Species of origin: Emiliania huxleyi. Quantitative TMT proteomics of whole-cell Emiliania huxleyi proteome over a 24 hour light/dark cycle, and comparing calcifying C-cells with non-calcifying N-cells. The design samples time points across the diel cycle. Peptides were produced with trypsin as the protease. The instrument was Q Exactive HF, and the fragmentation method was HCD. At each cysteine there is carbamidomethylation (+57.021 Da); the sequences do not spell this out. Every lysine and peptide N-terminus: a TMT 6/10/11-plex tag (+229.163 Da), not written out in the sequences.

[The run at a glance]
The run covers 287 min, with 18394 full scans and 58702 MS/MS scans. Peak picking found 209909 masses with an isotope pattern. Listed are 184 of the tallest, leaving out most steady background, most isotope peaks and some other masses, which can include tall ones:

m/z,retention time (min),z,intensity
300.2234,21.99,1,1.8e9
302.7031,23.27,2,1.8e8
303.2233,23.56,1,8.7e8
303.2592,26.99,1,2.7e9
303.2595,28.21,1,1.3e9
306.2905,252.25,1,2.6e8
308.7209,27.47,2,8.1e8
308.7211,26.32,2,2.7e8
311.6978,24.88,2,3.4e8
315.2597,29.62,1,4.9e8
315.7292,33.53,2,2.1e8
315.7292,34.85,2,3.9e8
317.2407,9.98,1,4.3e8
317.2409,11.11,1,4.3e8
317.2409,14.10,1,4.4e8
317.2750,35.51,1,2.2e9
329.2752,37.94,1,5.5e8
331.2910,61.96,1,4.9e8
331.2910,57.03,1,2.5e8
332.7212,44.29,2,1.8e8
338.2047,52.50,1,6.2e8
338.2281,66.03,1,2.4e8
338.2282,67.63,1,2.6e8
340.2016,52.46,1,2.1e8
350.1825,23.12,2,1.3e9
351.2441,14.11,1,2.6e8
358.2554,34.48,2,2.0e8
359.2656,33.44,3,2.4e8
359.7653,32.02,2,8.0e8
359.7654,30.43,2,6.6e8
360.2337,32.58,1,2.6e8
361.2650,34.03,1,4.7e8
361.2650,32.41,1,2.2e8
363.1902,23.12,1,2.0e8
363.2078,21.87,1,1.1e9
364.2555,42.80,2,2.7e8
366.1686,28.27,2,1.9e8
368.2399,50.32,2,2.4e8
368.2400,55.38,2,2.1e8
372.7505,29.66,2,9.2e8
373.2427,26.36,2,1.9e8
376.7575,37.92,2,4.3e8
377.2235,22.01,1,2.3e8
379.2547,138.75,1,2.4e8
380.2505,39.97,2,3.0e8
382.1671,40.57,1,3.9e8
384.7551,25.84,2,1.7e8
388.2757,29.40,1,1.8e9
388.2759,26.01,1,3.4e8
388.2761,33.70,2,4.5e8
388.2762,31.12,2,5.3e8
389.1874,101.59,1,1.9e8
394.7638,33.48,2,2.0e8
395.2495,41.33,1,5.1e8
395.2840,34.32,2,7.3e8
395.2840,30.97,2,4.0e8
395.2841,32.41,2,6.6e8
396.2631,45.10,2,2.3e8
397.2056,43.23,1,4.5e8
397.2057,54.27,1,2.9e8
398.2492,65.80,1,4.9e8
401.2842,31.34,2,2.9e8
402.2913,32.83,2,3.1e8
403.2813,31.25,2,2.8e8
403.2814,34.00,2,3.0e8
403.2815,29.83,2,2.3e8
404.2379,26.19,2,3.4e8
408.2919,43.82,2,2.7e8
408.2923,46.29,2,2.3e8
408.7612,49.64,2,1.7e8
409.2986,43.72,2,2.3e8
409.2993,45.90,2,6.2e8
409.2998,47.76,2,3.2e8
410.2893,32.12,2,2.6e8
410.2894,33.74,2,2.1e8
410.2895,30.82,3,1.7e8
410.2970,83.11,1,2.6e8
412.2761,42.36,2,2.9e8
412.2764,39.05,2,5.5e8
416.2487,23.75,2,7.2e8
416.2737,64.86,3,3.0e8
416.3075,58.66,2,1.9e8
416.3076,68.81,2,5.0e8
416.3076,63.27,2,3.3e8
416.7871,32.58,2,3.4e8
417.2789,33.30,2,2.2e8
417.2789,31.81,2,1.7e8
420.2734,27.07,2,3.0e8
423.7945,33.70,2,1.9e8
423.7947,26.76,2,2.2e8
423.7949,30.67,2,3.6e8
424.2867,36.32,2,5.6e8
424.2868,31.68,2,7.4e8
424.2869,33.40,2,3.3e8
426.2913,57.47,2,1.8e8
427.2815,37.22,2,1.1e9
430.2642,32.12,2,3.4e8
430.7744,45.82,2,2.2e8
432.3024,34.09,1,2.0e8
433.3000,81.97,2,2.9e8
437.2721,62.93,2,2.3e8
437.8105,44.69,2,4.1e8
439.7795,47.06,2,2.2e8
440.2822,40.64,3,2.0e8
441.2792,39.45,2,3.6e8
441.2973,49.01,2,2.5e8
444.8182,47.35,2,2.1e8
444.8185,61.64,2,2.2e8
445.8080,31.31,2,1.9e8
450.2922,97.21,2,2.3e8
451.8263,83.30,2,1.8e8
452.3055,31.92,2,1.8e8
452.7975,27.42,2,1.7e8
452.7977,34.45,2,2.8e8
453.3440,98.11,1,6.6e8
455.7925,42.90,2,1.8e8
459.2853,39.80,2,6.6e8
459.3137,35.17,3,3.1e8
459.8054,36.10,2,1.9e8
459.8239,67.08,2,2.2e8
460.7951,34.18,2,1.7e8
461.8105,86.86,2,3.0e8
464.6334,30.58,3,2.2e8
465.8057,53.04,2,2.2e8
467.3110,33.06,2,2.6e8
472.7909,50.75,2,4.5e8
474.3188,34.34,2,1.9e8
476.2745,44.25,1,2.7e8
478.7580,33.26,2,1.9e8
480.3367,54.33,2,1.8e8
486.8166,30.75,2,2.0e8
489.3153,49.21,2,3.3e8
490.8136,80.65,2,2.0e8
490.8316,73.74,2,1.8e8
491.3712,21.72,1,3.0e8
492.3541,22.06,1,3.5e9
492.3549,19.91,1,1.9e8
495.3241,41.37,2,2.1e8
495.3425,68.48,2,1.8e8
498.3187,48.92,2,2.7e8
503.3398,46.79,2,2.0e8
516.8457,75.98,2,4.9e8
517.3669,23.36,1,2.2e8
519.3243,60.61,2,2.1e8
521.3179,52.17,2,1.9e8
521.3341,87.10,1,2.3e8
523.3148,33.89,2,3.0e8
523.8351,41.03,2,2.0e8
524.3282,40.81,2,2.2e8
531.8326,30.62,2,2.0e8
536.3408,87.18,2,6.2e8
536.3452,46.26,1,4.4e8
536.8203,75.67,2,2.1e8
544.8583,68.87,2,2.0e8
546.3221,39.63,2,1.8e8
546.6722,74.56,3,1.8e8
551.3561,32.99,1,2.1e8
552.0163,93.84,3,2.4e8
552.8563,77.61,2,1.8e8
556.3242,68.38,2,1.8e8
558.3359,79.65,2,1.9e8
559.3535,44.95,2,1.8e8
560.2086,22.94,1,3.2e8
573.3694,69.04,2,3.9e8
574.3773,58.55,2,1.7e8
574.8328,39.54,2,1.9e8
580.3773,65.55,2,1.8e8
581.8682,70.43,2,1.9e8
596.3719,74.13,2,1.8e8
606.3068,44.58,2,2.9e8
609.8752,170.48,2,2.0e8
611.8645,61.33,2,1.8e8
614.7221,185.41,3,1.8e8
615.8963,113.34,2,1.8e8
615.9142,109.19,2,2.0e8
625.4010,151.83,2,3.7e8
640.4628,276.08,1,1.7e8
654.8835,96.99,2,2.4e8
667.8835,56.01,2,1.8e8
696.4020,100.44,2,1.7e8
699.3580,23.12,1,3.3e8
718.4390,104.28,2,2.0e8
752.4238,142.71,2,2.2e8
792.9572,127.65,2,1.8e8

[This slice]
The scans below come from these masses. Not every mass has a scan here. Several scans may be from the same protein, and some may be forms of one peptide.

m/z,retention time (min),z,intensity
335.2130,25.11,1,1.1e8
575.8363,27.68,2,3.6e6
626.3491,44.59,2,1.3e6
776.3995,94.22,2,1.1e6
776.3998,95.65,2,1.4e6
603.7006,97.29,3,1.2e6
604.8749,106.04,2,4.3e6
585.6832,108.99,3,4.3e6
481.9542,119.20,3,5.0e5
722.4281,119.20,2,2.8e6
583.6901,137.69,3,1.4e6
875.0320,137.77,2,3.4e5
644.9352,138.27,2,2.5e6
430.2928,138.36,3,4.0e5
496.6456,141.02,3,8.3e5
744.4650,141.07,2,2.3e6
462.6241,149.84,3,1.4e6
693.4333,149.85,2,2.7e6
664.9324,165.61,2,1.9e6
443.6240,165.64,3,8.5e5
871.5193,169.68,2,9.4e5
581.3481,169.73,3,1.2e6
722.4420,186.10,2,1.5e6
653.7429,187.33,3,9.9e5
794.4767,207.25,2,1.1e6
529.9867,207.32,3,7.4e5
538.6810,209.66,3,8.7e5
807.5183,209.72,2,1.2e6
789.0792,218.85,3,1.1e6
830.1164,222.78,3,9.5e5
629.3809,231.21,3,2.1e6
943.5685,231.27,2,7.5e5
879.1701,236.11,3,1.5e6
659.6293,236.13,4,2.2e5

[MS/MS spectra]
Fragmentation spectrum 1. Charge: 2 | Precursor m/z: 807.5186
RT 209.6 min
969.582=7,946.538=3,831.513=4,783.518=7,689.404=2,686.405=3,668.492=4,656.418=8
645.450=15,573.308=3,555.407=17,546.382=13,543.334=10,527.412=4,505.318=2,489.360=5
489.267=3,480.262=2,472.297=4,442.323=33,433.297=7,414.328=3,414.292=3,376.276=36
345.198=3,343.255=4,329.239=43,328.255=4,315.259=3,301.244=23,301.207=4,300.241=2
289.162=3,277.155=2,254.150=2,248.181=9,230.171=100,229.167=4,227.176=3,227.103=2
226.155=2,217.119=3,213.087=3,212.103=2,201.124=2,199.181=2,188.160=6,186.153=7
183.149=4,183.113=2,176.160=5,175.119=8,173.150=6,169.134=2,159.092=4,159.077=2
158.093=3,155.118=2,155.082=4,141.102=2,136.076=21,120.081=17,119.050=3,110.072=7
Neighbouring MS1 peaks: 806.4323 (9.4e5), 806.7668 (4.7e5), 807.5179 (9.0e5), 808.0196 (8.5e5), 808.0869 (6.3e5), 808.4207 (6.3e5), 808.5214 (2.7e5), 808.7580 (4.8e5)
Possible sequences:
#1 VLLLDADVGLK | near certain
From: Putative septum site-determining protein MinD (minD, Q4G386)
Assigned peaks: [(199.181, "internal LL-CO"), (227.176, "internal LL"), (230.171, "intact tag"), (301.244, "a1+"), (329.239, "b1+"), (376.276, "y1+"), (414.328, "a2+"), (442.323, "b2+"), (489.360, "y2+"), (527.412, "a3+"), (546.382, "y3+"), (555.407, "b3+"), (645.450, "y4+"), (668.492, "b4+"), (783.518, "b5+"), (831.513, "y6+"), (946.538, "y7+"), (969.582, "b7+")]

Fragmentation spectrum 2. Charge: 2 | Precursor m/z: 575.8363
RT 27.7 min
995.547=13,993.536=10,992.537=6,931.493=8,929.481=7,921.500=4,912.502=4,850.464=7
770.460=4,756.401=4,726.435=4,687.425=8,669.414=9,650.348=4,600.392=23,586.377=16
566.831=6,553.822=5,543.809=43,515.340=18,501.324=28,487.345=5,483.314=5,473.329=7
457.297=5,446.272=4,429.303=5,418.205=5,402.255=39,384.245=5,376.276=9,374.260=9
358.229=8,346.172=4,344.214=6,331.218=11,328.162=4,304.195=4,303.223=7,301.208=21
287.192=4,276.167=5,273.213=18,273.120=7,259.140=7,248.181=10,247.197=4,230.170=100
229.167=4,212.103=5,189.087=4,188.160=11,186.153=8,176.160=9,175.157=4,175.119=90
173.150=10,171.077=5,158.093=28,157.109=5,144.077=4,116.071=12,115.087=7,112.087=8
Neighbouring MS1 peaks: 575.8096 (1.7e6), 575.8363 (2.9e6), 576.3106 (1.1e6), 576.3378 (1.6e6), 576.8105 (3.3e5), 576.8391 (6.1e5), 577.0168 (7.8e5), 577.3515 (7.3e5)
Possible sequences:
#1 ATVVSTSTR | near certain
From: Aconitate hydratase B (EHUX00137_LOCUS14710, A0A7S3W9P0)
Assigned peaks: [(112.087, "imm(R-NH3)"), (157.109, "y1-H2O+"), (158.093, "y1-NH3+"), (171.077, "internal ST-H2O"), (175.119, "y1+"), (189.087, "internal ST"), (230.170, "intact tag"), (259.140, "y2-NH3+"), (273.213, "a1+"), (276.167, "y2+"), (301.208, "b1+"), (346.172, "y3-NH3+"), (374.260, "a2+"), (384.245, "b2-H2O+"), (402.255, "b2+"), (473.329, "a3+"), (483.314, "b3-H2O+"), (501.324, "b3+"), (566.831, "p-H2O++"), (600.392, "b4+"), (650.348, "y6+"), (669.414, "b5-H2O+"), (687.425, "b5+"), (770.460, "b6-H2O+"), (850.464, "y8+")]

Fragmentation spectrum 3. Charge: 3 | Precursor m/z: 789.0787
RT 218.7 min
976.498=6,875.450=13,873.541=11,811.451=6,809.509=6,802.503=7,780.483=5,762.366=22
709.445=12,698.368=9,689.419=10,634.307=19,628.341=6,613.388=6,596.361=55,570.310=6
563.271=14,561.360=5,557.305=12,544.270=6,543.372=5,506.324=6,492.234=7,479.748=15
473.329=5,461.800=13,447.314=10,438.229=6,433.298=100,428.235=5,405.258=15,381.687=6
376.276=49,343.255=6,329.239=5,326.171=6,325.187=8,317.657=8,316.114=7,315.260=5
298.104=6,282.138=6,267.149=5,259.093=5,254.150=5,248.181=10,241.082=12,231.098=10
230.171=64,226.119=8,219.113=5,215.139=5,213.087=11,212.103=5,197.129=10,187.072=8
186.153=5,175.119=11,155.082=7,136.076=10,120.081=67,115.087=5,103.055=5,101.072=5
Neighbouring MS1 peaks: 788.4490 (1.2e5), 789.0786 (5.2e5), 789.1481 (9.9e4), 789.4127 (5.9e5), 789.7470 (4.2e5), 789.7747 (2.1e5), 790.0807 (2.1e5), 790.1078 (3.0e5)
Possible sequences:
#1 M[Oxidation]DAAQLTEEGFFAIYGK | near certain
From: Aconitate hydratase B (EHUX00137_LOCUS14710, A0A7S3W9P0)
Assigned peaks: [(101.072, "imm(Q)"), (120.081, "imm(F)"), (136.076, "imm(Y)"), (187.072, "internal DA"), (197.129, "internal LT-H2O"), (213.087, "internal TE-H2O"), (215.139, "internal LT"), (219.113, "internal FA"), (230.171, "intact tag"), (231.098, "internal TE"), (241.082, "internal EE-H2O"), (259.093, "internal EE"), (298.104, "internal EEG-H2O"), (316.114, "internal EEG"), (376.276, "y1+"), (428.235, "b2-CH4SO+"), (433.298, "y2+"), (492.234, "b2+"), (563.271, "b3+"), (570.310, "b4-CH4SO+"), (596.361, "y3+"), (634.307, "b4+"), (698.368, "b5-CH4SO+"), (709.445, "y4+"), (762.366, "b5+"), (780.483, "y5+"), (811.451, "b6-CH4SO+"), (875.450, "b6+"), (976.498, "b7+")]

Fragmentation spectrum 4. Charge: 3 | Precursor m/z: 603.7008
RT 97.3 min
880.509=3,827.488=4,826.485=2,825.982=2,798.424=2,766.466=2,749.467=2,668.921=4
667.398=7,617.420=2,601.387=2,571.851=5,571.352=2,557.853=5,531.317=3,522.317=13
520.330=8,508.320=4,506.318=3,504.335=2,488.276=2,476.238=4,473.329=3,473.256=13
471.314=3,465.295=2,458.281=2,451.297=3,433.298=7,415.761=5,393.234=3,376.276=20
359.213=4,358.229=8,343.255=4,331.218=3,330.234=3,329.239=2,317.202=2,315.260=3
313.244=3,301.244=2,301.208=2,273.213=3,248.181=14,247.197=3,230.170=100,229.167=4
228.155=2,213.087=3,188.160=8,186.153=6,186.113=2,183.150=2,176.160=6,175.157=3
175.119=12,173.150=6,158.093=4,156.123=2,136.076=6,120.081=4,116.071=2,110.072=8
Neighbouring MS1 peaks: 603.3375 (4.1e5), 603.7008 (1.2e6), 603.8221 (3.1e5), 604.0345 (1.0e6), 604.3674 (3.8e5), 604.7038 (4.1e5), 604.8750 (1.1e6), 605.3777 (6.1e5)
Possible sequences:
#1 QDKVNVFSGK | near certain
From: Aconitate hydratase B (EHUX00137_LOCUS14710, A0A7S3W9P0)
Assigned peaks: [(120.081, "imm(F)"), (230.170, "intact tag"), (330.234, "a1+"), (358.229, "b1+"), (376.276, "y1+"), (415.761, "b3++"), (433.298, "y2+"), (465.295, "b4++"), (473.256, "b2+"), (520.330, "y3+"), (522.317, "b5++"), (571.851, "b6++"), (667.398, "y4+"), (668.921, "y8++"), (766.466, "y5+"), (880.509, "y6+")]

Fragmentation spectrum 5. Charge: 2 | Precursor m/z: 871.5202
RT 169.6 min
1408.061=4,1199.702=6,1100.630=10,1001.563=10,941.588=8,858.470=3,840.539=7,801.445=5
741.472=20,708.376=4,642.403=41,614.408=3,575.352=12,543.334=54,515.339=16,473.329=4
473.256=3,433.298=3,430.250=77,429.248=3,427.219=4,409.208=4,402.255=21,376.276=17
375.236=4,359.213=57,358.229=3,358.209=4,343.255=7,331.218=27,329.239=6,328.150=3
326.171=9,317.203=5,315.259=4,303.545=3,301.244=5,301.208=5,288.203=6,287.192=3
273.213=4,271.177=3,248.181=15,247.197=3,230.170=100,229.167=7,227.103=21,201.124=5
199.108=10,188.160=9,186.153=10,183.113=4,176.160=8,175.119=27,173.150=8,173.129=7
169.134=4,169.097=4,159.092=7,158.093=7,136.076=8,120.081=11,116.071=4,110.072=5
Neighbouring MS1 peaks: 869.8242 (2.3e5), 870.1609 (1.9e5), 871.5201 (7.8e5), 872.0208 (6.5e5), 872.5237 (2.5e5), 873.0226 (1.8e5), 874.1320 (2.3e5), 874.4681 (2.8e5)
Possible sequences:
#1 EAIVVVTPEVTSIR | near certain
From: Putative septum site-determining protein MinD (minD, Q4G386)
Assigned peaks: [(158.093, "y1-NH3+"), (173.129, "internal VT-CO"), (175.119, "y1+"), (183.113, "internal VT-H2O"), (199.108, "internal TP"), (201.124, "internal VT"), (227.103, "internal PE"), (230.170, "intact tag"), (271.177, "y2-NH3+"), (288.203, "y2+"), (326.171, "internal PEV"), (328.150, "internal TPE"), (331.218, "a1+"), (358.209, "y3-NH3+"), (359.213, "b1+"), (375.236, "y3+"), (402.255, "a2+"), (427.219, "internal VTPE"), (430.250, "b2+"), (515.339, "a3+"), (543.334, "b3+"), (575.352, "y5+"), (614.408, "a4+"), (642.403, "b4+"), (741.472, "b5+"), (801.445, "y7+"), (840.539, "b6+"), (941.588, "b7+"), (1001.563, "y9+"), (1100.630, "y10+"), (1199.702, "y11+")]

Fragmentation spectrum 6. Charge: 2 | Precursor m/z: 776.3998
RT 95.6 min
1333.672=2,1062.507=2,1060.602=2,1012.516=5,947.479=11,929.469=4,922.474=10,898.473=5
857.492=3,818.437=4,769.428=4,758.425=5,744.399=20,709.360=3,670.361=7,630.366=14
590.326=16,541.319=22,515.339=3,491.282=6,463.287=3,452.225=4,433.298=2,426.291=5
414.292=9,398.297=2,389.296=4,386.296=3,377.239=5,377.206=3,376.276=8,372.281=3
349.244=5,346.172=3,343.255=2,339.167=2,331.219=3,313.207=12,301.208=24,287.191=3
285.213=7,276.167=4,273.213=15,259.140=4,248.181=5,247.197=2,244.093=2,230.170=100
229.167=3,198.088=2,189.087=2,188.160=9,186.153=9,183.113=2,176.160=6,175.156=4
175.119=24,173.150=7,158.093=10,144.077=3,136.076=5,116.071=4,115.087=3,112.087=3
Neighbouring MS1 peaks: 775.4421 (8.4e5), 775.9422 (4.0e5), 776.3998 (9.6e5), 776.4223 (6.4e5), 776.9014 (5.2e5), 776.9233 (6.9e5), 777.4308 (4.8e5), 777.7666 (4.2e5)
Possible sequences:
#1 M[Oxidation]LDEVEGGLSTR | near certain
From: Aconitate hydratase B (EHUX00137_LOCUS14710, A0A7S3W9P0)
Assigned peaks: [(112.087, "imm(R-NH3)"), (158.093, "y1-NH3+"), (175.119, "y1+"), (230.170, "intact tag"), (259.140, "y2-NH3+"), (276.167, "y2+"), (346.172, "y3-NH3+"), (377.206, "b1+"), (426.291, "b2-CH4SO+"), (541.319, "b3-CH4SO+"), (590.326, "y6+"), (670.361, "b4-CH4SO+"), (744.399, "p-CH4SO++"), (769.428, "b5-CH4SO+"), (818.437, "y8+"), (898.473, "b6-CH4SO+"), (929.469, "y9-H2O+"), (947.479, "y9+"), (1012.516, "b8-CH4SO+"), (1062.507, "y10+")]

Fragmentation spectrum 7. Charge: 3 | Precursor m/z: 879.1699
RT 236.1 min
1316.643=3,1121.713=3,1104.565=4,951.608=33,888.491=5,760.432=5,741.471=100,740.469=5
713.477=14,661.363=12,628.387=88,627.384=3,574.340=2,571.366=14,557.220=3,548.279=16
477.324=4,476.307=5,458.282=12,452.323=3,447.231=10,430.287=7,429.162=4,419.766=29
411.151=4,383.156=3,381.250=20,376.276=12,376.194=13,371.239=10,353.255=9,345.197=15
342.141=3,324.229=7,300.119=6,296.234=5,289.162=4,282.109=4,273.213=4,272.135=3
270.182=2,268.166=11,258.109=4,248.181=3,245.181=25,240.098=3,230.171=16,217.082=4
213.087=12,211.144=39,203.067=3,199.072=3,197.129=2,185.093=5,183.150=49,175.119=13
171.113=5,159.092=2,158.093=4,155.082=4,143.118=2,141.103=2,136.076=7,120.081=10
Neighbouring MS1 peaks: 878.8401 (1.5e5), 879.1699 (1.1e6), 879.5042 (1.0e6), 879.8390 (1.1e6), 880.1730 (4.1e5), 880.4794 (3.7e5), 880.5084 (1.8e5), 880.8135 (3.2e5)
Possible sequences:
#1 DILGIPLIGVVPDSEQVITASNR | near certain
From: Putative septum site-determining protein MinD (minD, Q4G386)
Assigned peaks: [(143.118, "internal LG-CO"), (158.093, "y1-NH3+"), (171.113, "internal LG"), (175.119, "y1+"), (183.150, "internal IP-CO"), (185.093, "internal PD-CO"), (197.129, "internal VP"), (199.072, "internal SE-H2O"), (203.067, "internal DS"), (211.144, "internal IP"), (213.087, "internal PD"), (217.082, "internal SE"), (230.171, "intact tag"), (240.098, "internal EQ-H2O"), (258.109, "internal EQ"), (268.166, "internal GIP"), (270.182, "internal IGV"), (272.135, "y2-NH3+"), (282.109, "internal PDS-H2O"), (289.162, "y2+"), (300.119, "internal PDS"), (324.229, "internal IPL"), (345.197, "b1+"), (376.194, "y3+"), (381.250, "internal LGIP"), (429.162, "internal PDSE"), (430.287, "a2+"), (447.231, "y4+"), (458.282, "b2+"), (548.279, "y5+"), (557.220, "internal PDSEQ"), (571.366, "b3+"), (628.387, "b4+"), (661.363, "y6+"), (713.477, "a5+"), (741.471, "b5+"), (760.432, "y7+"), (888.491, "y8+"), (951.608, "b7+"), (1104.565, "y10+"), (1121.713, "b9+"), (1316.643, "y12+")]

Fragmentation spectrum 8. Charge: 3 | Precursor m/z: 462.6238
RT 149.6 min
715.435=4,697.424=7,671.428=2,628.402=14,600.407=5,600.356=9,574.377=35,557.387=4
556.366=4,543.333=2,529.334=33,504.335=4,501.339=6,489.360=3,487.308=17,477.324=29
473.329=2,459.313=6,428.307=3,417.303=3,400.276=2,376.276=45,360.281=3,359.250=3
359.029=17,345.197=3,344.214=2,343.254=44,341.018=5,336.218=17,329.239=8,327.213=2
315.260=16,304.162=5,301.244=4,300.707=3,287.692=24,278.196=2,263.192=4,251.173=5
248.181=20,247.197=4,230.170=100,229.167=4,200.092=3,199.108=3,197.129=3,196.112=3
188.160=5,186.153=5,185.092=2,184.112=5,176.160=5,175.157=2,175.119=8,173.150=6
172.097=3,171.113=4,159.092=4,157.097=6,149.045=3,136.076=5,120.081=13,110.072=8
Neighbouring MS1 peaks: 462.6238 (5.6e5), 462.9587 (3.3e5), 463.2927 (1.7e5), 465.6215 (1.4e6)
Possible sequences:
#1 LWVSPPTK | near certain
From: Aconitate hydratase B (EHUX00137_LOCUS14710, A0A7S3W9P0)
Assigned peaks: [(157.097, "internal SP-CO"), (159.092, "imm(W)"), (171.113, "internal PT-CO"), (185.092, "internal SP"), (199.108, "internal PT"), (230.170, "intact tag"), (287.692, "y3++"), (315.260, "a1+"), (327.213, "y4-H2O++"), (336.218, "y4++"), (343.254, "b1+"), (359.250, "y1-NH3+"), (376.276, "y1+"), (459.313, "y2-H2O+"), (477.324, "y2+"), (501.339, "a2+"), (529.334, "b2+"), (556.366, "y3-H2O+"), (574.377, "y3+"), (600.407, "a3+"), (628.402, "b3+"), (671.428, "y4+"), (697.424, "b4-H2O+"), (715.435, "b4+")]

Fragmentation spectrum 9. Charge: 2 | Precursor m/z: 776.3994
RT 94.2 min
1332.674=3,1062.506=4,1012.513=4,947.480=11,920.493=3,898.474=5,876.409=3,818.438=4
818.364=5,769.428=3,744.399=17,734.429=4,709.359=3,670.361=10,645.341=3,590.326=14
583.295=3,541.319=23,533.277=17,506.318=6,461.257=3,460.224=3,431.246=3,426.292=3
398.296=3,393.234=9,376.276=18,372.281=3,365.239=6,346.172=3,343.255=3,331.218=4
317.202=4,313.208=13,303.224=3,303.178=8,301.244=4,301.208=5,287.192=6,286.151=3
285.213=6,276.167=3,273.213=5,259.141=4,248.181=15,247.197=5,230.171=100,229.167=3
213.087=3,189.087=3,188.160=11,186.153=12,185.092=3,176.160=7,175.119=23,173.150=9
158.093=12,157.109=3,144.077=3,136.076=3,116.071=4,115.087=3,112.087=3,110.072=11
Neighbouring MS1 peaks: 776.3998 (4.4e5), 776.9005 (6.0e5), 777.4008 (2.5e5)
Same precursor as scan 6. Recurring here: that scan's y1+, y2+, y6+, y8+, y9+ and y10+.
Possible sequences:
#1 M[Oxidation]LDEVEGGLSTR | near certain
From: Aconitate hydratase B (EHUX00137_LOCUS14710, A0A7S3W9P0)
Assigned peaks: [(112.087, "imm(R-NH3)"), (157.109, "y1-H2O+"), (158.093, "y1-NH3+"), (175.119, "y1+"), (230.171, "intact tag"), (259.141, "y2-NH3+"), (276.167, "y2+"), (346.172, "y3-NH3+"), (426.292, "b2-CH4SO+"), (541.319, "b3-CH4SO+"), (590.326, "y6+"), (670.361, "b4-CH4SO+"), (744.399, "p-CH4SO++"), (769.428, "b5-CH4SO+"), (818.438, "y8+"), (898.474, "b6-CH4SO+"), (947.480, "y9+"), (1012.513, "b8-CH4SO+"), (1062.506, "y10+")]

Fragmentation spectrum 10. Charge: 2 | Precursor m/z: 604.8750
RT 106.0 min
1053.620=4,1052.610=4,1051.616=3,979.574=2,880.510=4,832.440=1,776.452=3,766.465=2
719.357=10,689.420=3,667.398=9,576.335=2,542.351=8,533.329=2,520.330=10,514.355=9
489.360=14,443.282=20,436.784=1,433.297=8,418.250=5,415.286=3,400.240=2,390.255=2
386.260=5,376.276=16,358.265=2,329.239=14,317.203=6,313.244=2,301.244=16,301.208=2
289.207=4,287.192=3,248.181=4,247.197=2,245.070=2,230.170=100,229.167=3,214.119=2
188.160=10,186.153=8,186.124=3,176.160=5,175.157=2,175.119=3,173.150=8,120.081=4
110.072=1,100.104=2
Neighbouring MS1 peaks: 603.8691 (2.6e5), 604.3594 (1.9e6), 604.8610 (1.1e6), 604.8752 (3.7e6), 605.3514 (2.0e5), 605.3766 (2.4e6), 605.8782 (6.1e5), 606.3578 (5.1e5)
Against scan 4, the neutral mass is about 600.35 Da lighter. Recurring here: scan 4's y1+, y2+, y3+, y4+, y5+ and y6+.
Possible sequences:
#1 VNVFSGK | near certain
From: Aconitate hydratase B (EHUX00137_LOCUS14710, A0A7S3W9P0)
Assigned peaks: [(120.081, "imm(F)"), (230.170, "intact tag"), (301.244, "a1+"), (329.239, "b1+"), (358.265, "y1-H2O+"), (376.276, "y1+"), (415.286, "a2+"), (433.297, "y2+"), (443.282, "b2+"), (514.355, "a3+"), (520.330, "y3+"), (542.351, "b3+"), (667.398, "y4+"), (689.420, "b4+"), (766.465, "y5+"), (776.452, "b5+"), (880.510, "y6+")]

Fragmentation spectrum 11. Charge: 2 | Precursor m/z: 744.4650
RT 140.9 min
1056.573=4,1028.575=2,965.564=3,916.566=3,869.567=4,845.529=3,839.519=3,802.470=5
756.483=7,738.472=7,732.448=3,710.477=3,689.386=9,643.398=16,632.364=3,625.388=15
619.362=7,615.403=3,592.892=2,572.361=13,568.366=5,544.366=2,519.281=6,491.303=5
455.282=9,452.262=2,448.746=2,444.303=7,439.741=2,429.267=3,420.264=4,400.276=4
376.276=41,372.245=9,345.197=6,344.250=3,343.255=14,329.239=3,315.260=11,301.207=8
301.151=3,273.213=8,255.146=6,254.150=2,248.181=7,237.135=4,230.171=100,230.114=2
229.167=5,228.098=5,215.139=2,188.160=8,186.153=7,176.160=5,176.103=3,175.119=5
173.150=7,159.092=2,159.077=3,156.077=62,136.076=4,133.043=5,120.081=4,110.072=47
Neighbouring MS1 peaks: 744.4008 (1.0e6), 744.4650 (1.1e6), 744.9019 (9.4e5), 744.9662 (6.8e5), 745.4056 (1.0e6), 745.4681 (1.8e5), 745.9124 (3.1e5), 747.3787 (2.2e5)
Possible sequences:
#1 LTQALIQDK | near certain
From: Putative septum site-determining protein MinD (minD, Q4G386)
Assigned peaks: [(230.171, "intact tag"), (301.151, "internal TQA"), (315.260, "a1+"), (343.255, "b1+"), (376.276, "y1+"), (444.303, "b2+"), (491.303, "y2+"), (544.366, "a3+"), (572.361, "b3+"), (615.403, "a4+"), (619.362, "y3+"), (625.388, "b4-H2O+"), (643.398, "b4+"), (732.448, "y4+"), (738.472, "b5-H2O+"), (756.483, "b5+"), (845.529, "y5+"), (869.567, "b6+"), (916.566, "y6+")]

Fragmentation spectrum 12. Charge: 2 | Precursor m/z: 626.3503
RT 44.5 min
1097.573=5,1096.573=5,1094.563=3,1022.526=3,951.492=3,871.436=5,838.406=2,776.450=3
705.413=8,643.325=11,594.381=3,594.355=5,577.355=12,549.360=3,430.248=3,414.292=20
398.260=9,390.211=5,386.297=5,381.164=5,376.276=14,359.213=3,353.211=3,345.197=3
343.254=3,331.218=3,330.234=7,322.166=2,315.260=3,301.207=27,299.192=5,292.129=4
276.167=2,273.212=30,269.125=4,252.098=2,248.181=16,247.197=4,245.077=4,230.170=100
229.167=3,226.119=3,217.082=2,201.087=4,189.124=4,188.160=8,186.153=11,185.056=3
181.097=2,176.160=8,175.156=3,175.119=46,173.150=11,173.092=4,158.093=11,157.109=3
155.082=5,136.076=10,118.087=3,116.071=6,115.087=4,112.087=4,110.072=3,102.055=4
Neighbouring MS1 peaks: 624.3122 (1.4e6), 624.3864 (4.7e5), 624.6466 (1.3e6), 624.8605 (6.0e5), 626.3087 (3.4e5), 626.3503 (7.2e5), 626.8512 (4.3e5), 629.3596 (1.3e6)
Possible sequences:
#1 ALYQATAER | near certain
From: Uncharacterized protein (EMIHUDRAFT_212369, R1DH35)
Assigned peaks: [(102.055, "imm(E)"), (112.087, "imm(R-NH3)"), (136.076, "imm(Y)"), (157.109, "y1-H2O+"), (158.093, "y1-NH3+"), (175.119, "y1+"), (230.170, "intact tag"), (273.212, "a1+"), (301.207, "b1+"), (386.297, "a2+"), (414.292, "b2+"), (549.360, "a3+"), (577.355, "b3+"), (705.413, "b4+"), (776.450, "b5+"), (838.406, "y7+"), (951.492, "y8+")]

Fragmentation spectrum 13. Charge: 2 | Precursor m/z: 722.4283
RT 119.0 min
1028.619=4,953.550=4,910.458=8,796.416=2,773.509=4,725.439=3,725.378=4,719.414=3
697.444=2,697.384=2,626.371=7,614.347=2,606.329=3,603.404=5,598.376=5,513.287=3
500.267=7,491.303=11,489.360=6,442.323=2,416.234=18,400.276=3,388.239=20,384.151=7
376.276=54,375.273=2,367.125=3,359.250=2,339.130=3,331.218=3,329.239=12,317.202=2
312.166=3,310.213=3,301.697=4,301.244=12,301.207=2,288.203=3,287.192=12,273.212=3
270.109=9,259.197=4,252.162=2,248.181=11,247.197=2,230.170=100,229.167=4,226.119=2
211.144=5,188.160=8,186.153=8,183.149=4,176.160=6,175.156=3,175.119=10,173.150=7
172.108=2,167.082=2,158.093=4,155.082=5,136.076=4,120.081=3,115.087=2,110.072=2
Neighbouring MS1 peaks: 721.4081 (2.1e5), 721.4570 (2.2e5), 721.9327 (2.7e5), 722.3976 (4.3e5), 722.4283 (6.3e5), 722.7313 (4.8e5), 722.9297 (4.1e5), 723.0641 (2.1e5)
Possible sequences:
#1 GEPLVLDDK | near certain
From: Putative septum site-determining protein MinD (minD, Q4G386)
Assigned peaks: [(230.170, "intact tag"), (259.197, "a1+"), (287.192, "b1+"), (310.213, "internal PLV"), (359.250, "y1-NH3+"), (376.276, "y1+"), (388.239, "a2+"), (416.234, "b2+"), (491.303, "y2+"), (513.287, "b3+"), (598.376, "a4+"), (606.329, "y3+"), (626.371, "b4+"), (697.444, "a5+"), (719.414, "y4+"), (725.439, "b5+"), (953.550, "b7+"), (1028.619, "y7+")]

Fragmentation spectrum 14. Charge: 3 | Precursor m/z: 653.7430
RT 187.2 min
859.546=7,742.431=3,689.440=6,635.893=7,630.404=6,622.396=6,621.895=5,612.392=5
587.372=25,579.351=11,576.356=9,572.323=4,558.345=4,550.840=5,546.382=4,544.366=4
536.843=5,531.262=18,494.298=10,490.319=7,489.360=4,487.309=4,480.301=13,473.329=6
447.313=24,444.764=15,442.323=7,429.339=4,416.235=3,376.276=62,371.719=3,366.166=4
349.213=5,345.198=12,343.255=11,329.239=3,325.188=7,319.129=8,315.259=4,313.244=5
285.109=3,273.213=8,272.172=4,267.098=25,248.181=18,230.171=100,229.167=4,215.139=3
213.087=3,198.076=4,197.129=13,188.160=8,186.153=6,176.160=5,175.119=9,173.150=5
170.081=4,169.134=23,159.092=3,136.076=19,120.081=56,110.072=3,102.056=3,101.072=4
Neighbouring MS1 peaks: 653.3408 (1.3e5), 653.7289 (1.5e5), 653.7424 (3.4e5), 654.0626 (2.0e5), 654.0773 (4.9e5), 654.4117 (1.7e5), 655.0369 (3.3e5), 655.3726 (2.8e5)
Possible sequences:
#1 DADKVIGLLEAK | near certain
From: Putative septum site-determining protein MinD (minD, Q4G386)
Assigned peaks: [(102.056, "imm(E)"), (230.171, "intact tag"), (345.198, "b1+"), (376.276, "y1+"), (416.235, "b2+"), (444.764, "b4++"), (447.313, "y2+"), (494.298, "b5++"), (531.262, "b3+"), (550.840, "b6++"), (558.345, "y3-H2O+"), (576.356, "y3+"), (579.351, "b7++"), (635.893, "b8++"), (689.440, "y4+"), (859.546, "y6+")]

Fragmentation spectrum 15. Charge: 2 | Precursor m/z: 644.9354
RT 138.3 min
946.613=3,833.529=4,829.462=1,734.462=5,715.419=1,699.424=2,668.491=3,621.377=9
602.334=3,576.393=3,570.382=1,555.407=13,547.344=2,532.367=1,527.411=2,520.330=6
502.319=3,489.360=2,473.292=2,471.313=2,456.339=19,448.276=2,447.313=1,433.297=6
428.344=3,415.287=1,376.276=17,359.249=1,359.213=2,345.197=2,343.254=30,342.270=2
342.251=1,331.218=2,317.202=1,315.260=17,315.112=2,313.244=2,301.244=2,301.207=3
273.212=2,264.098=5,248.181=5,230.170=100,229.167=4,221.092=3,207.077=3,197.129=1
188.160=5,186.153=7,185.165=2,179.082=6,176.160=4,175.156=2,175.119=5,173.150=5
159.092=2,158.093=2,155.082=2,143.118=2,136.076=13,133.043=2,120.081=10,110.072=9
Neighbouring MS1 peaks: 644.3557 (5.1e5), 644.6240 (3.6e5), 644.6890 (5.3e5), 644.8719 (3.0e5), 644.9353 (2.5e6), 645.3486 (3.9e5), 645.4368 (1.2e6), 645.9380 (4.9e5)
Possible sequences:
#1 IIVITSGK | near certain
From: Putative septum site-determining protein MinD (minD, Q4G386)
Assigned peaks: [(230.170, "intact tag"), (315.260, "a1+"), (343.254, "b1+"), (359.249, "y1-NH3+"), (376.276, "y1+"), (415.287, "y2-H2O+"), (428.344, "a2+"), (433.297, "y2+"), (456.339, "b2+"), (502.319, "y3-H2O+"), (520.330, "y3+"), (527.411, "a3+"), (555.407, "b3+"), (621.377, "y4+"), (668.491, "b4+"), (734.462, "y5+"), (833.529, "y6+"), (946.613, "y7+")]

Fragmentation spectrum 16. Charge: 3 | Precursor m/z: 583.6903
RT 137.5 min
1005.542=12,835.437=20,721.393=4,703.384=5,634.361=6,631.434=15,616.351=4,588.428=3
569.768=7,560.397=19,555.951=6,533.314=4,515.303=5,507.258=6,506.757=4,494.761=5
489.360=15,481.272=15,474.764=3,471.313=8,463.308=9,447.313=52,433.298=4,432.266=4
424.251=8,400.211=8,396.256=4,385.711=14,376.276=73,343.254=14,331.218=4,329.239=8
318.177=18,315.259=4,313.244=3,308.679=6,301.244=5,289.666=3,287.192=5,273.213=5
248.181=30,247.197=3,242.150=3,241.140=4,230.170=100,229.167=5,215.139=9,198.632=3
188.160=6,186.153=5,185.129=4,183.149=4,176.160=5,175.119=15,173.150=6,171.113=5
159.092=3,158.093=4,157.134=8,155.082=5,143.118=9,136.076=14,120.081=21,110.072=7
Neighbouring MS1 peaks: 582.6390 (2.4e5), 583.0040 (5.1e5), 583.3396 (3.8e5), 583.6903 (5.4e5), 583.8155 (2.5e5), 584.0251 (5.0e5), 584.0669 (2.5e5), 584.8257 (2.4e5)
Possible sequences:
#1 TTTTSNIGIALAK | near certain
From: Putative septum site-determining protein MinD (minD, Q4G386)
Assigned peaks: [(230.170, "intact tag"), (242.150, "internal GIA"), (331.218, "b1+"), (376.276, "y1+"), (432.266, "b2+"), (447.313, "y2+"), (515.303, "b3-H2O+"), (533.314, "b3+"), (560.397, "y3+"), (616.351, "b4-H2O+"), (631.434, "y4+"), (634.361, "b4+"), (703.384, "b5-H2O+"), (721.393, "b5+"), (835.437, "b6+"), (1005.542, "b8+")]

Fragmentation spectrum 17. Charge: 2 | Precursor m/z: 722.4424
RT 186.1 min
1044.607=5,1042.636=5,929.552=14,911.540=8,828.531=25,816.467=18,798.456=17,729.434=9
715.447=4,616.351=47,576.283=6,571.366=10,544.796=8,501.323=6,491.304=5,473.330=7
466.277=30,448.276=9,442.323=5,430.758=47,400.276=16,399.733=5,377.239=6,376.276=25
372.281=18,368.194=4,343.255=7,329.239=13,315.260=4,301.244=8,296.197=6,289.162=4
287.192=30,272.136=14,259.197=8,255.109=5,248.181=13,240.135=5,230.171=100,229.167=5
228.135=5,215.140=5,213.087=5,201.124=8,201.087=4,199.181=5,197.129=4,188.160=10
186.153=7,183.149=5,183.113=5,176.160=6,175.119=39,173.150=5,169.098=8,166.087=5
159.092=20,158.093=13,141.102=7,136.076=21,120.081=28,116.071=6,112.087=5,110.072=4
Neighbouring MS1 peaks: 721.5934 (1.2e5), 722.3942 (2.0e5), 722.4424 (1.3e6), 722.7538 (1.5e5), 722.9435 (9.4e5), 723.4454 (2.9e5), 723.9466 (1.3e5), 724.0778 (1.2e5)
Possible sequences:
#1 GITDISLIINR | near certain
From: Putative septum site-determining protein MinD (minD, Q4G386)
Assigned peaks: [(112.087, "imm(R-NH3)"), (158.093, "y1-NH3+"), (175.119, "y1+"), (230.171, "intact tag"), (259.197, "a1+"), (272.136, "y2-NH3+"), (287.192, "b1+"), (289.162, "y2+"), (372.281, "a2+"), (400.276, "b2+"), (473.330, "a3+"), (501.323, "b3+"), (616.351, "b4+"), (715.447, "y6+"), (729.434, "b5+"), (798.456, "b6-H2O+"), (816.467, "b6+"), (828.531, "y7+"), (911.540, "b7-H2O+"), (929.552, "b7+"), (1042.636, "b8+"), (1044.607, "y9+")]

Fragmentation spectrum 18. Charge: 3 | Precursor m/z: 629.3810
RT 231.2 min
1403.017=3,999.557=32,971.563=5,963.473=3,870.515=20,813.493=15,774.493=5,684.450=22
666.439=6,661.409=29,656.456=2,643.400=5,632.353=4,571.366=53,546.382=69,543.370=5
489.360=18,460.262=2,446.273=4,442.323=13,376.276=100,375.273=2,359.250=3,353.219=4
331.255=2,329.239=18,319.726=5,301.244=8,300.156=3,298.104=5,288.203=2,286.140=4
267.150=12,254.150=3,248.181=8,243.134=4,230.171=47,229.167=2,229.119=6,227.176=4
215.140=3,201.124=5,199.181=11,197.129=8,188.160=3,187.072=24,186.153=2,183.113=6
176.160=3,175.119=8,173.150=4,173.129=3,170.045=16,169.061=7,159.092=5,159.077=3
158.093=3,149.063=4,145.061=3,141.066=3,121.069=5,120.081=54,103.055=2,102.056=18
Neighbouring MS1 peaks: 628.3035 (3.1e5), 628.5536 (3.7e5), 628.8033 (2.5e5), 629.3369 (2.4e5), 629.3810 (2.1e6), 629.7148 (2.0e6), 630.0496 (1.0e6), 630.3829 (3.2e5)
Possible sequences:
#1 VLEIEGEIIDGLK | near certain
From: Aconitate hydratase B (EHUX00137_LOCUS14710, A0A7S3W9P0)
Assigned peaks: [(102.056, "imm(E)"), (159.077, "internal EG-CO"), (169.061, "internal EG-H2O"), (187.072, "internal EG"), (199.181, "internal II-CO"), (201.124, "internal ID-CO"), (215.140, "internal LE-CO"), (227.176, "internal II"), (229.119, "internal ID"), (230.171, "intact tag"), (243.134, "internal LE"), (286.140, "internal IDG"), (300.156, "internal IEG"), (301.244, "a1+"), (329.239, "b1+"), (359.250, "y1-NH3+"), (376.276, "y1+"), (442.323, "b2+"), (489.360, "y2+"), (543.370, "a3+"), (546.382, "y3+"), (571.366, "b3+"), (643.400, "y4-H2O+"), (656.456, "a4+"), (661.409, "y4+"), (666.439, "b4-H2O+"), (684.450, "b4+"), (774.493, "y5+"), (813.493, "b5+"), (870.515, "b6+"), (971.563, "a7+"), (999.557, "b7+")]

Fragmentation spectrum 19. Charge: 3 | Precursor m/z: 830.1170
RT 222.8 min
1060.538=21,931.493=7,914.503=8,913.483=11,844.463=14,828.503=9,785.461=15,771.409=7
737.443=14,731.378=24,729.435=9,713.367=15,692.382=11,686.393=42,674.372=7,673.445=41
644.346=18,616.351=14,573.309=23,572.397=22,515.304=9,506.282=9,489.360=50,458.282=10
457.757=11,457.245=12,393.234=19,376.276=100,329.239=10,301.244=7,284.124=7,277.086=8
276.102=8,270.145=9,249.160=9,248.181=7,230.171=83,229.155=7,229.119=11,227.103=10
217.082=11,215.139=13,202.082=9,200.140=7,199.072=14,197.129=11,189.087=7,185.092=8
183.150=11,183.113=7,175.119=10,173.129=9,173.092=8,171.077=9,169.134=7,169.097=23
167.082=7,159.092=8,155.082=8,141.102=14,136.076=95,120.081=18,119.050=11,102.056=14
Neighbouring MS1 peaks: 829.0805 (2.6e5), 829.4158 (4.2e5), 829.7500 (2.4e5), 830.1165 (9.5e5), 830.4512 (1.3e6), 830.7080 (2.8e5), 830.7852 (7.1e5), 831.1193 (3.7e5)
Possible sequences:
#1 VGEESISEYLTSNITM[Oxidation]LK | near certain
From: Aconitate hydratase B (EHUX00137_LOCUS14710, A0A7S3W9P0)
Assigned peaks: [(102.056, "imm(E)"), (136.076, "imm(Y)"), (230.171, "intact tag"), (301.244, "a1+"), (329.239, "b1+"), (376.276, "y1+"), (489.360, "y2+"), (515.304, "b3+"), (572.397, "y3-CH4SO+"), (616.351, "a4+"), (644.346, "b4+"), (673.445, "y4-CH4SO+"), (713.367, "b5-H2O+"), (731.378, "b5+"), (737.443, "y4+"), (844.463, "b6+"), (913.483, "b7-H2O+"), (931.493, "b7+"), (1060.538, "b8+")]

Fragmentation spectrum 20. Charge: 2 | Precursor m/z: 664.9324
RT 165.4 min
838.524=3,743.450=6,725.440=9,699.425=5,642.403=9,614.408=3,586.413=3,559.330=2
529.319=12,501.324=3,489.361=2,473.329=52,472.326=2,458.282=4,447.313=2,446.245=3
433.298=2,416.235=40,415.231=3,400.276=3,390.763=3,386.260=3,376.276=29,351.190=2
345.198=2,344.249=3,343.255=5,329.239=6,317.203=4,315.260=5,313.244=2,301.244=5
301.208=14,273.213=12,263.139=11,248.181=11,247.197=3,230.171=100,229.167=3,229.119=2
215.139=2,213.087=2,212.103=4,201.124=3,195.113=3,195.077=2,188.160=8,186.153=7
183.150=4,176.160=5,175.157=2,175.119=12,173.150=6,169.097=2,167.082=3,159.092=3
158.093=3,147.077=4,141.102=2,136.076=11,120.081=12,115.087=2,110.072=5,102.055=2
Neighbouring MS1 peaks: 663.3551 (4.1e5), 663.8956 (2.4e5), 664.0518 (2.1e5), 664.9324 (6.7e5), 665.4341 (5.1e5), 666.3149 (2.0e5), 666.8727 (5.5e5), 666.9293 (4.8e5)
Possible sequences:
#1 ADLLTIPK | near certain
From: Aconitate hydratase B (EHUX00137_LOCUS14710, A0A7S3W9P0)
Assigned peaks: [(230.171, "intact tag"), (273.213, "a1+"), (301.208, "b1+"), (376.276, "y1+"), (416.235, "b2+"), (473.329, "y2+"), (501.324, "a3+"), (529.319, "b3+"), (586.413, "y3+"), (614.408, "a4+"), (642.403, "b4+"), (725.440, "b5-H2O+"), (743.450, "b5+"), (838.524, "b6-H2O+")]

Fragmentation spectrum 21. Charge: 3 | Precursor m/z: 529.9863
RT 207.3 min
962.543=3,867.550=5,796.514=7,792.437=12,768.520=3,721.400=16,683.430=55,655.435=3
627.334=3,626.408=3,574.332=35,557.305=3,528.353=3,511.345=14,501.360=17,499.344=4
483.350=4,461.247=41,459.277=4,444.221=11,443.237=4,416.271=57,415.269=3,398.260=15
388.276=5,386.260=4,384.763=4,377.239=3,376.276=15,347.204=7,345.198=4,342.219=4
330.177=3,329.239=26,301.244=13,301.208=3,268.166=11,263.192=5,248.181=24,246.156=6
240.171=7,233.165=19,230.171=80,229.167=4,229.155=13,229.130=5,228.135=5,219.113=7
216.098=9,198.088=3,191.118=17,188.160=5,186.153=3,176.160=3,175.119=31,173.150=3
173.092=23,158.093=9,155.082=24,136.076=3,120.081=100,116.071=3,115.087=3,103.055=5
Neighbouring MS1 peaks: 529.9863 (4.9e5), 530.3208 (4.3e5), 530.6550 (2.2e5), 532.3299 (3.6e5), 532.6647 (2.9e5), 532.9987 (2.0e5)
Possible sequences:
#1 VSIPGLAFINTAR | near certain
From: Putative septum site-determining protein MinD (minD, Q4G386)
Assigned peaks: [(120.081, "imm(F)"), (155.082, "internal PG"), (158.093, "y1-NH3+"), (173.092, "internal TA"), (175.119, "y1+"), (191.118, "internal AF-CO"), (198.088, "internal NT-H2O"), (216.098, "internal NT"), (219.113, "internal AF"), (228.135, "internal IN"), (229.130, "y2-NH3+"), (230.171, "intact tag"), (246.156, "y2+"), (268.166, "internal IPG"), (301.244, "a1+"), (329.239, "b1+"), (330.177, "y3-NH3+"), (347.204, "y3+"), (388.276, "a2+"), (398.260, "b2-H2O+"), (416.271, "b2+"), (443.237, "y4-H2O+"), (444.221, "y4-NH3+"), (461.247, "y4+"), (501.360, "a3+"), (511.345, "b3-H2O+"), (557.305, "y5-NH3+"), (574.332, "y5+"), (626.408, "b4+"), (655.435, "a5+"), (683.430, "b5+"), (721.400, "y6+"), (768.520, "a6+"), (792.437, "y7+"), (796.514, "b6+"), (867.550, "b7+"), (962.543, "y9+")]

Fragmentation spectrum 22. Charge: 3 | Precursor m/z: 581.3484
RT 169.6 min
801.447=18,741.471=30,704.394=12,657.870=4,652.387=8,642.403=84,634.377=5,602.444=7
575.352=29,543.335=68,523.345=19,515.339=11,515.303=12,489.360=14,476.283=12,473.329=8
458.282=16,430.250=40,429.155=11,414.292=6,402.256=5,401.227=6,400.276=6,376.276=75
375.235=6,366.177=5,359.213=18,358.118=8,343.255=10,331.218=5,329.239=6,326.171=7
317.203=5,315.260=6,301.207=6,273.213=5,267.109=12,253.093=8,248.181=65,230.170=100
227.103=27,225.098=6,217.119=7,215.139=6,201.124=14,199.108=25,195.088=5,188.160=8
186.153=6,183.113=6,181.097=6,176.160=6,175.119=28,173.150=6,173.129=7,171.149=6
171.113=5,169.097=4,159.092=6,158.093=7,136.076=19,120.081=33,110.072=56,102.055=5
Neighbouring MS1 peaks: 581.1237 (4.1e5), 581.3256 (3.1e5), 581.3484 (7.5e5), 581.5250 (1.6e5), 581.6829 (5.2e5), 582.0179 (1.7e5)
Same neutral mass as scan 5, at another charge and at about the same time. Recurring here: that scan's b2+, b3+, b4+, b5+, y1+, y3+, y5+ and y7+.
Possible sequences:
#1 EAIVVVTPEVTSIR | near certain
From: Putative septum site-determining protein MinD (minD, Q4G386)
Assigned peaks: [(102.055, "imm(E)"), (158.093, "y1-NH3+"), (175.119, "y1+"), (230.170, "intact tag"), (326.171, "internal PEV"), (331.218, "a1+"), (359.213, "b1+"), (375.235, "y3+"), (401.227, "y7++"), (402.256, "a2+"), (430.250, "b2+"), (476.283, "y4+"), (515.339, "a3+"), (543.335, "b3+"), (575.352, "y5+"), (642.403, "b4+"), (704.394, "y6+"), (741.471, "b5+"), (801.447, "y7+")]

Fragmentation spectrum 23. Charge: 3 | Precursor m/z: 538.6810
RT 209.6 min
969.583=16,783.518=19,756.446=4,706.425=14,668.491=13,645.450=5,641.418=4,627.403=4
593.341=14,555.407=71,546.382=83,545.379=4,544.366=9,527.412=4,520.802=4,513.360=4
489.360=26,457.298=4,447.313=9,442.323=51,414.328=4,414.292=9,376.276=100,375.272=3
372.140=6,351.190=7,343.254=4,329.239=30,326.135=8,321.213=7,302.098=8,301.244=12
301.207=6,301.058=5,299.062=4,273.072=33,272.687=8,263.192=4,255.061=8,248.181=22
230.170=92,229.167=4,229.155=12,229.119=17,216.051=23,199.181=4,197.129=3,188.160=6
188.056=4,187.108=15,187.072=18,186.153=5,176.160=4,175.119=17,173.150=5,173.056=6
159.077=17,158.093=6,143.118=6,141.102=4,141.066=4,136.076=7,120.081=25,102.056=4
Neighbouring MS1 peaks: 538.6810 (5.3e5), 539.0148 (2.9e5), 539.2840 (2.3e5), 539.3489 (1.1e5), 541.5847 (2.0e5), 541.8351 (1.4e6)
Same neutral mass as scan 1, in a different charge state and at about the same time. Shared peaks include that scan's b3+, b4+, b5+, b7+, y1+, y2+, y3+ and y4+.
Possible sequences:
#1 VLLLDADVGLK | near certain
From: Putative septum site-determining protein MinD (minD, Q4G386)
Assigned peaks: [(159.077, "internal DA-CO"), (187.072, "internal DA"), (229.119, "internal LD"), (230.170, "intact tag"), (301.244, "a1+"), (302.098, "internal DAD"), (329.239, "b1+"), (376.276, "y1+"), (414.328, "a2+"), (442.323, "b2+"), (489.360, "y2+"), (527.412, "a3+"), (546.382, "y3+"), (555.407, "b3+"), (645.450, "y4+"), (668.491, "b4+"), (783.518, "b5+"), (969.583, "b7+")]

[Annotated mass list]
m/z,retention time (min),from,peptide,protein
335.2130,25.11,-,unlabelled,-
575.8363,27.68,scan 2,ATVVSTSTR,Aconitate hydratase B (A0A7S3W9P0)
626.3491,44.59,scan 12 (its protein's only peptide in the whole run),ALYQATAER,Uncharacterized protein (R1DH35) (rests on one peptide)
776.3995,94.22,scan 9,M[Oxidation]LDEVEGGLSTR,Aconitate hydratase B (A0A7S3W9P0)
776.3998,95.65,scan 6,M[Oxidation]LDEVEGGLSTR,Aconitate hydratase B (A0A7S3W9P0)
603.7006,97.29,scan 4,QDKVNVFSGK,Aconitate hydratase B (A0A7S3W9P0)
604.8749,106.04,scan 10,VNVFSGK,Aconitate hydratase B (A0A7S3W9P0)
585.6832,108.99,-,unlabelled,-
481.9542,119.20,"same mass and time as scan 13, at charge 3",GEPLVLDDK,minD
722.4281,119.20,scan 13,GEPLVLDDK,minD
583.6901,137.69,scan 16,TTTTSNIGIALAK,minD
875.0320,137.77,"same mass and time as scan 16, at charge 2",TTTTSNIGIALAK,minD
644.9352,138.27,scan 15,IIVITSGK,minD
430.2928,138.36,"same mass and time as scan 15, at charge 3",IIVITSGK,minD
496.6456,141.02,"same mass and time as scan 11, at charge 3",LTQALIQDK,minD
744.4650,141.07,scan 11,LTQALIQDK,minD
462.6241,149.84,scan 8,LWVSPPTK,Aconitate hydratase B (A0A7S3W9P0)
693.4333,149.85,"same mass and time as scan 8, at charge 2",LWVSPPTK,Aconitate hydratase B (A0A7S3W9P0)
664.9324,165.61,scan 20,ADLLTIPK,Aconitate hydratase B (A0A7S3W9P0)
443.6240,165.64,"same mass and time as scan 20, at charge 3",ADLLTIPK,Aconitate hydratase B (A0A7S3W9P0)
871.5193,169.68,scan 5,EAIVVVTPEVTSIR,minD
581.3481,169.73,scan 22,EAIVVVTPEVTSIR,minD
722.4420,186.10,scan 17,GITDISLIINR,minD
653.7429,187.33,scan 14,DADKVIGLLEAK,minD
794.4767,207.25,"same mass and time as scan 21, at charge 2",VSIPGLAFINTAR,minD
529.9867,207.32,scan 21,VSIPGLAFINTAR,minD
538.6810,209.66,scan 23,VLLLDADVGLK,minD
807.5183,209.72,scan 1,VLLLDADVGLK,minD
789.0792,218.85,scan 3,M[Oxidation]DAAQLTEEGFFAIYGK,Aconitate hydratase B (A0A7S3W9P0)
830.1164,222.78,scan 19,VGEESISEYLTSNITM[Oxidation]LK,Aconitate hydratase B (A0A7S3W9P0)
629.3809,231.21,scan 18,VLEIEGEIIDGLK,Aconitate hydratase B (A0A7S3W9P0)
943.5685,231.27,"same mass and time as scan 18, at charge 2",VLEIEGEIIDGLK,Aconitate hydratase B (A0A7S3W9P0)
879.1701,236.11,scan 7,DILGIPLIGVVPDSEQVITASNR,minD
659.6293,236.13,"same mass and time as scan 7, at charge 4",DILGIPLIGVVPDSEQVITASNR,minD

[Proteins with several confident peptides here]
- Scans 1, 5, 7, 11, 13, 14, 15, 16, 17, 21, 22 and 23: 10 peptides of Putative septum site-determining protein MinD (minD, Q4G386). These scans cover residues 4-11, 17-29, 34-44, 70-78, 137-173 and 192-236 of its 272 residues.
- Scans 2, 3, 4, 6, 8, 9, 10, 18, 19 and 20: 9 peptides of Aconitate hydratase B (EHUX00137_LOCUS14710, A0A7S3W9P0). These scans cover residues 659-689, 712-729, 834-870 and 894-902 of its 983 residues.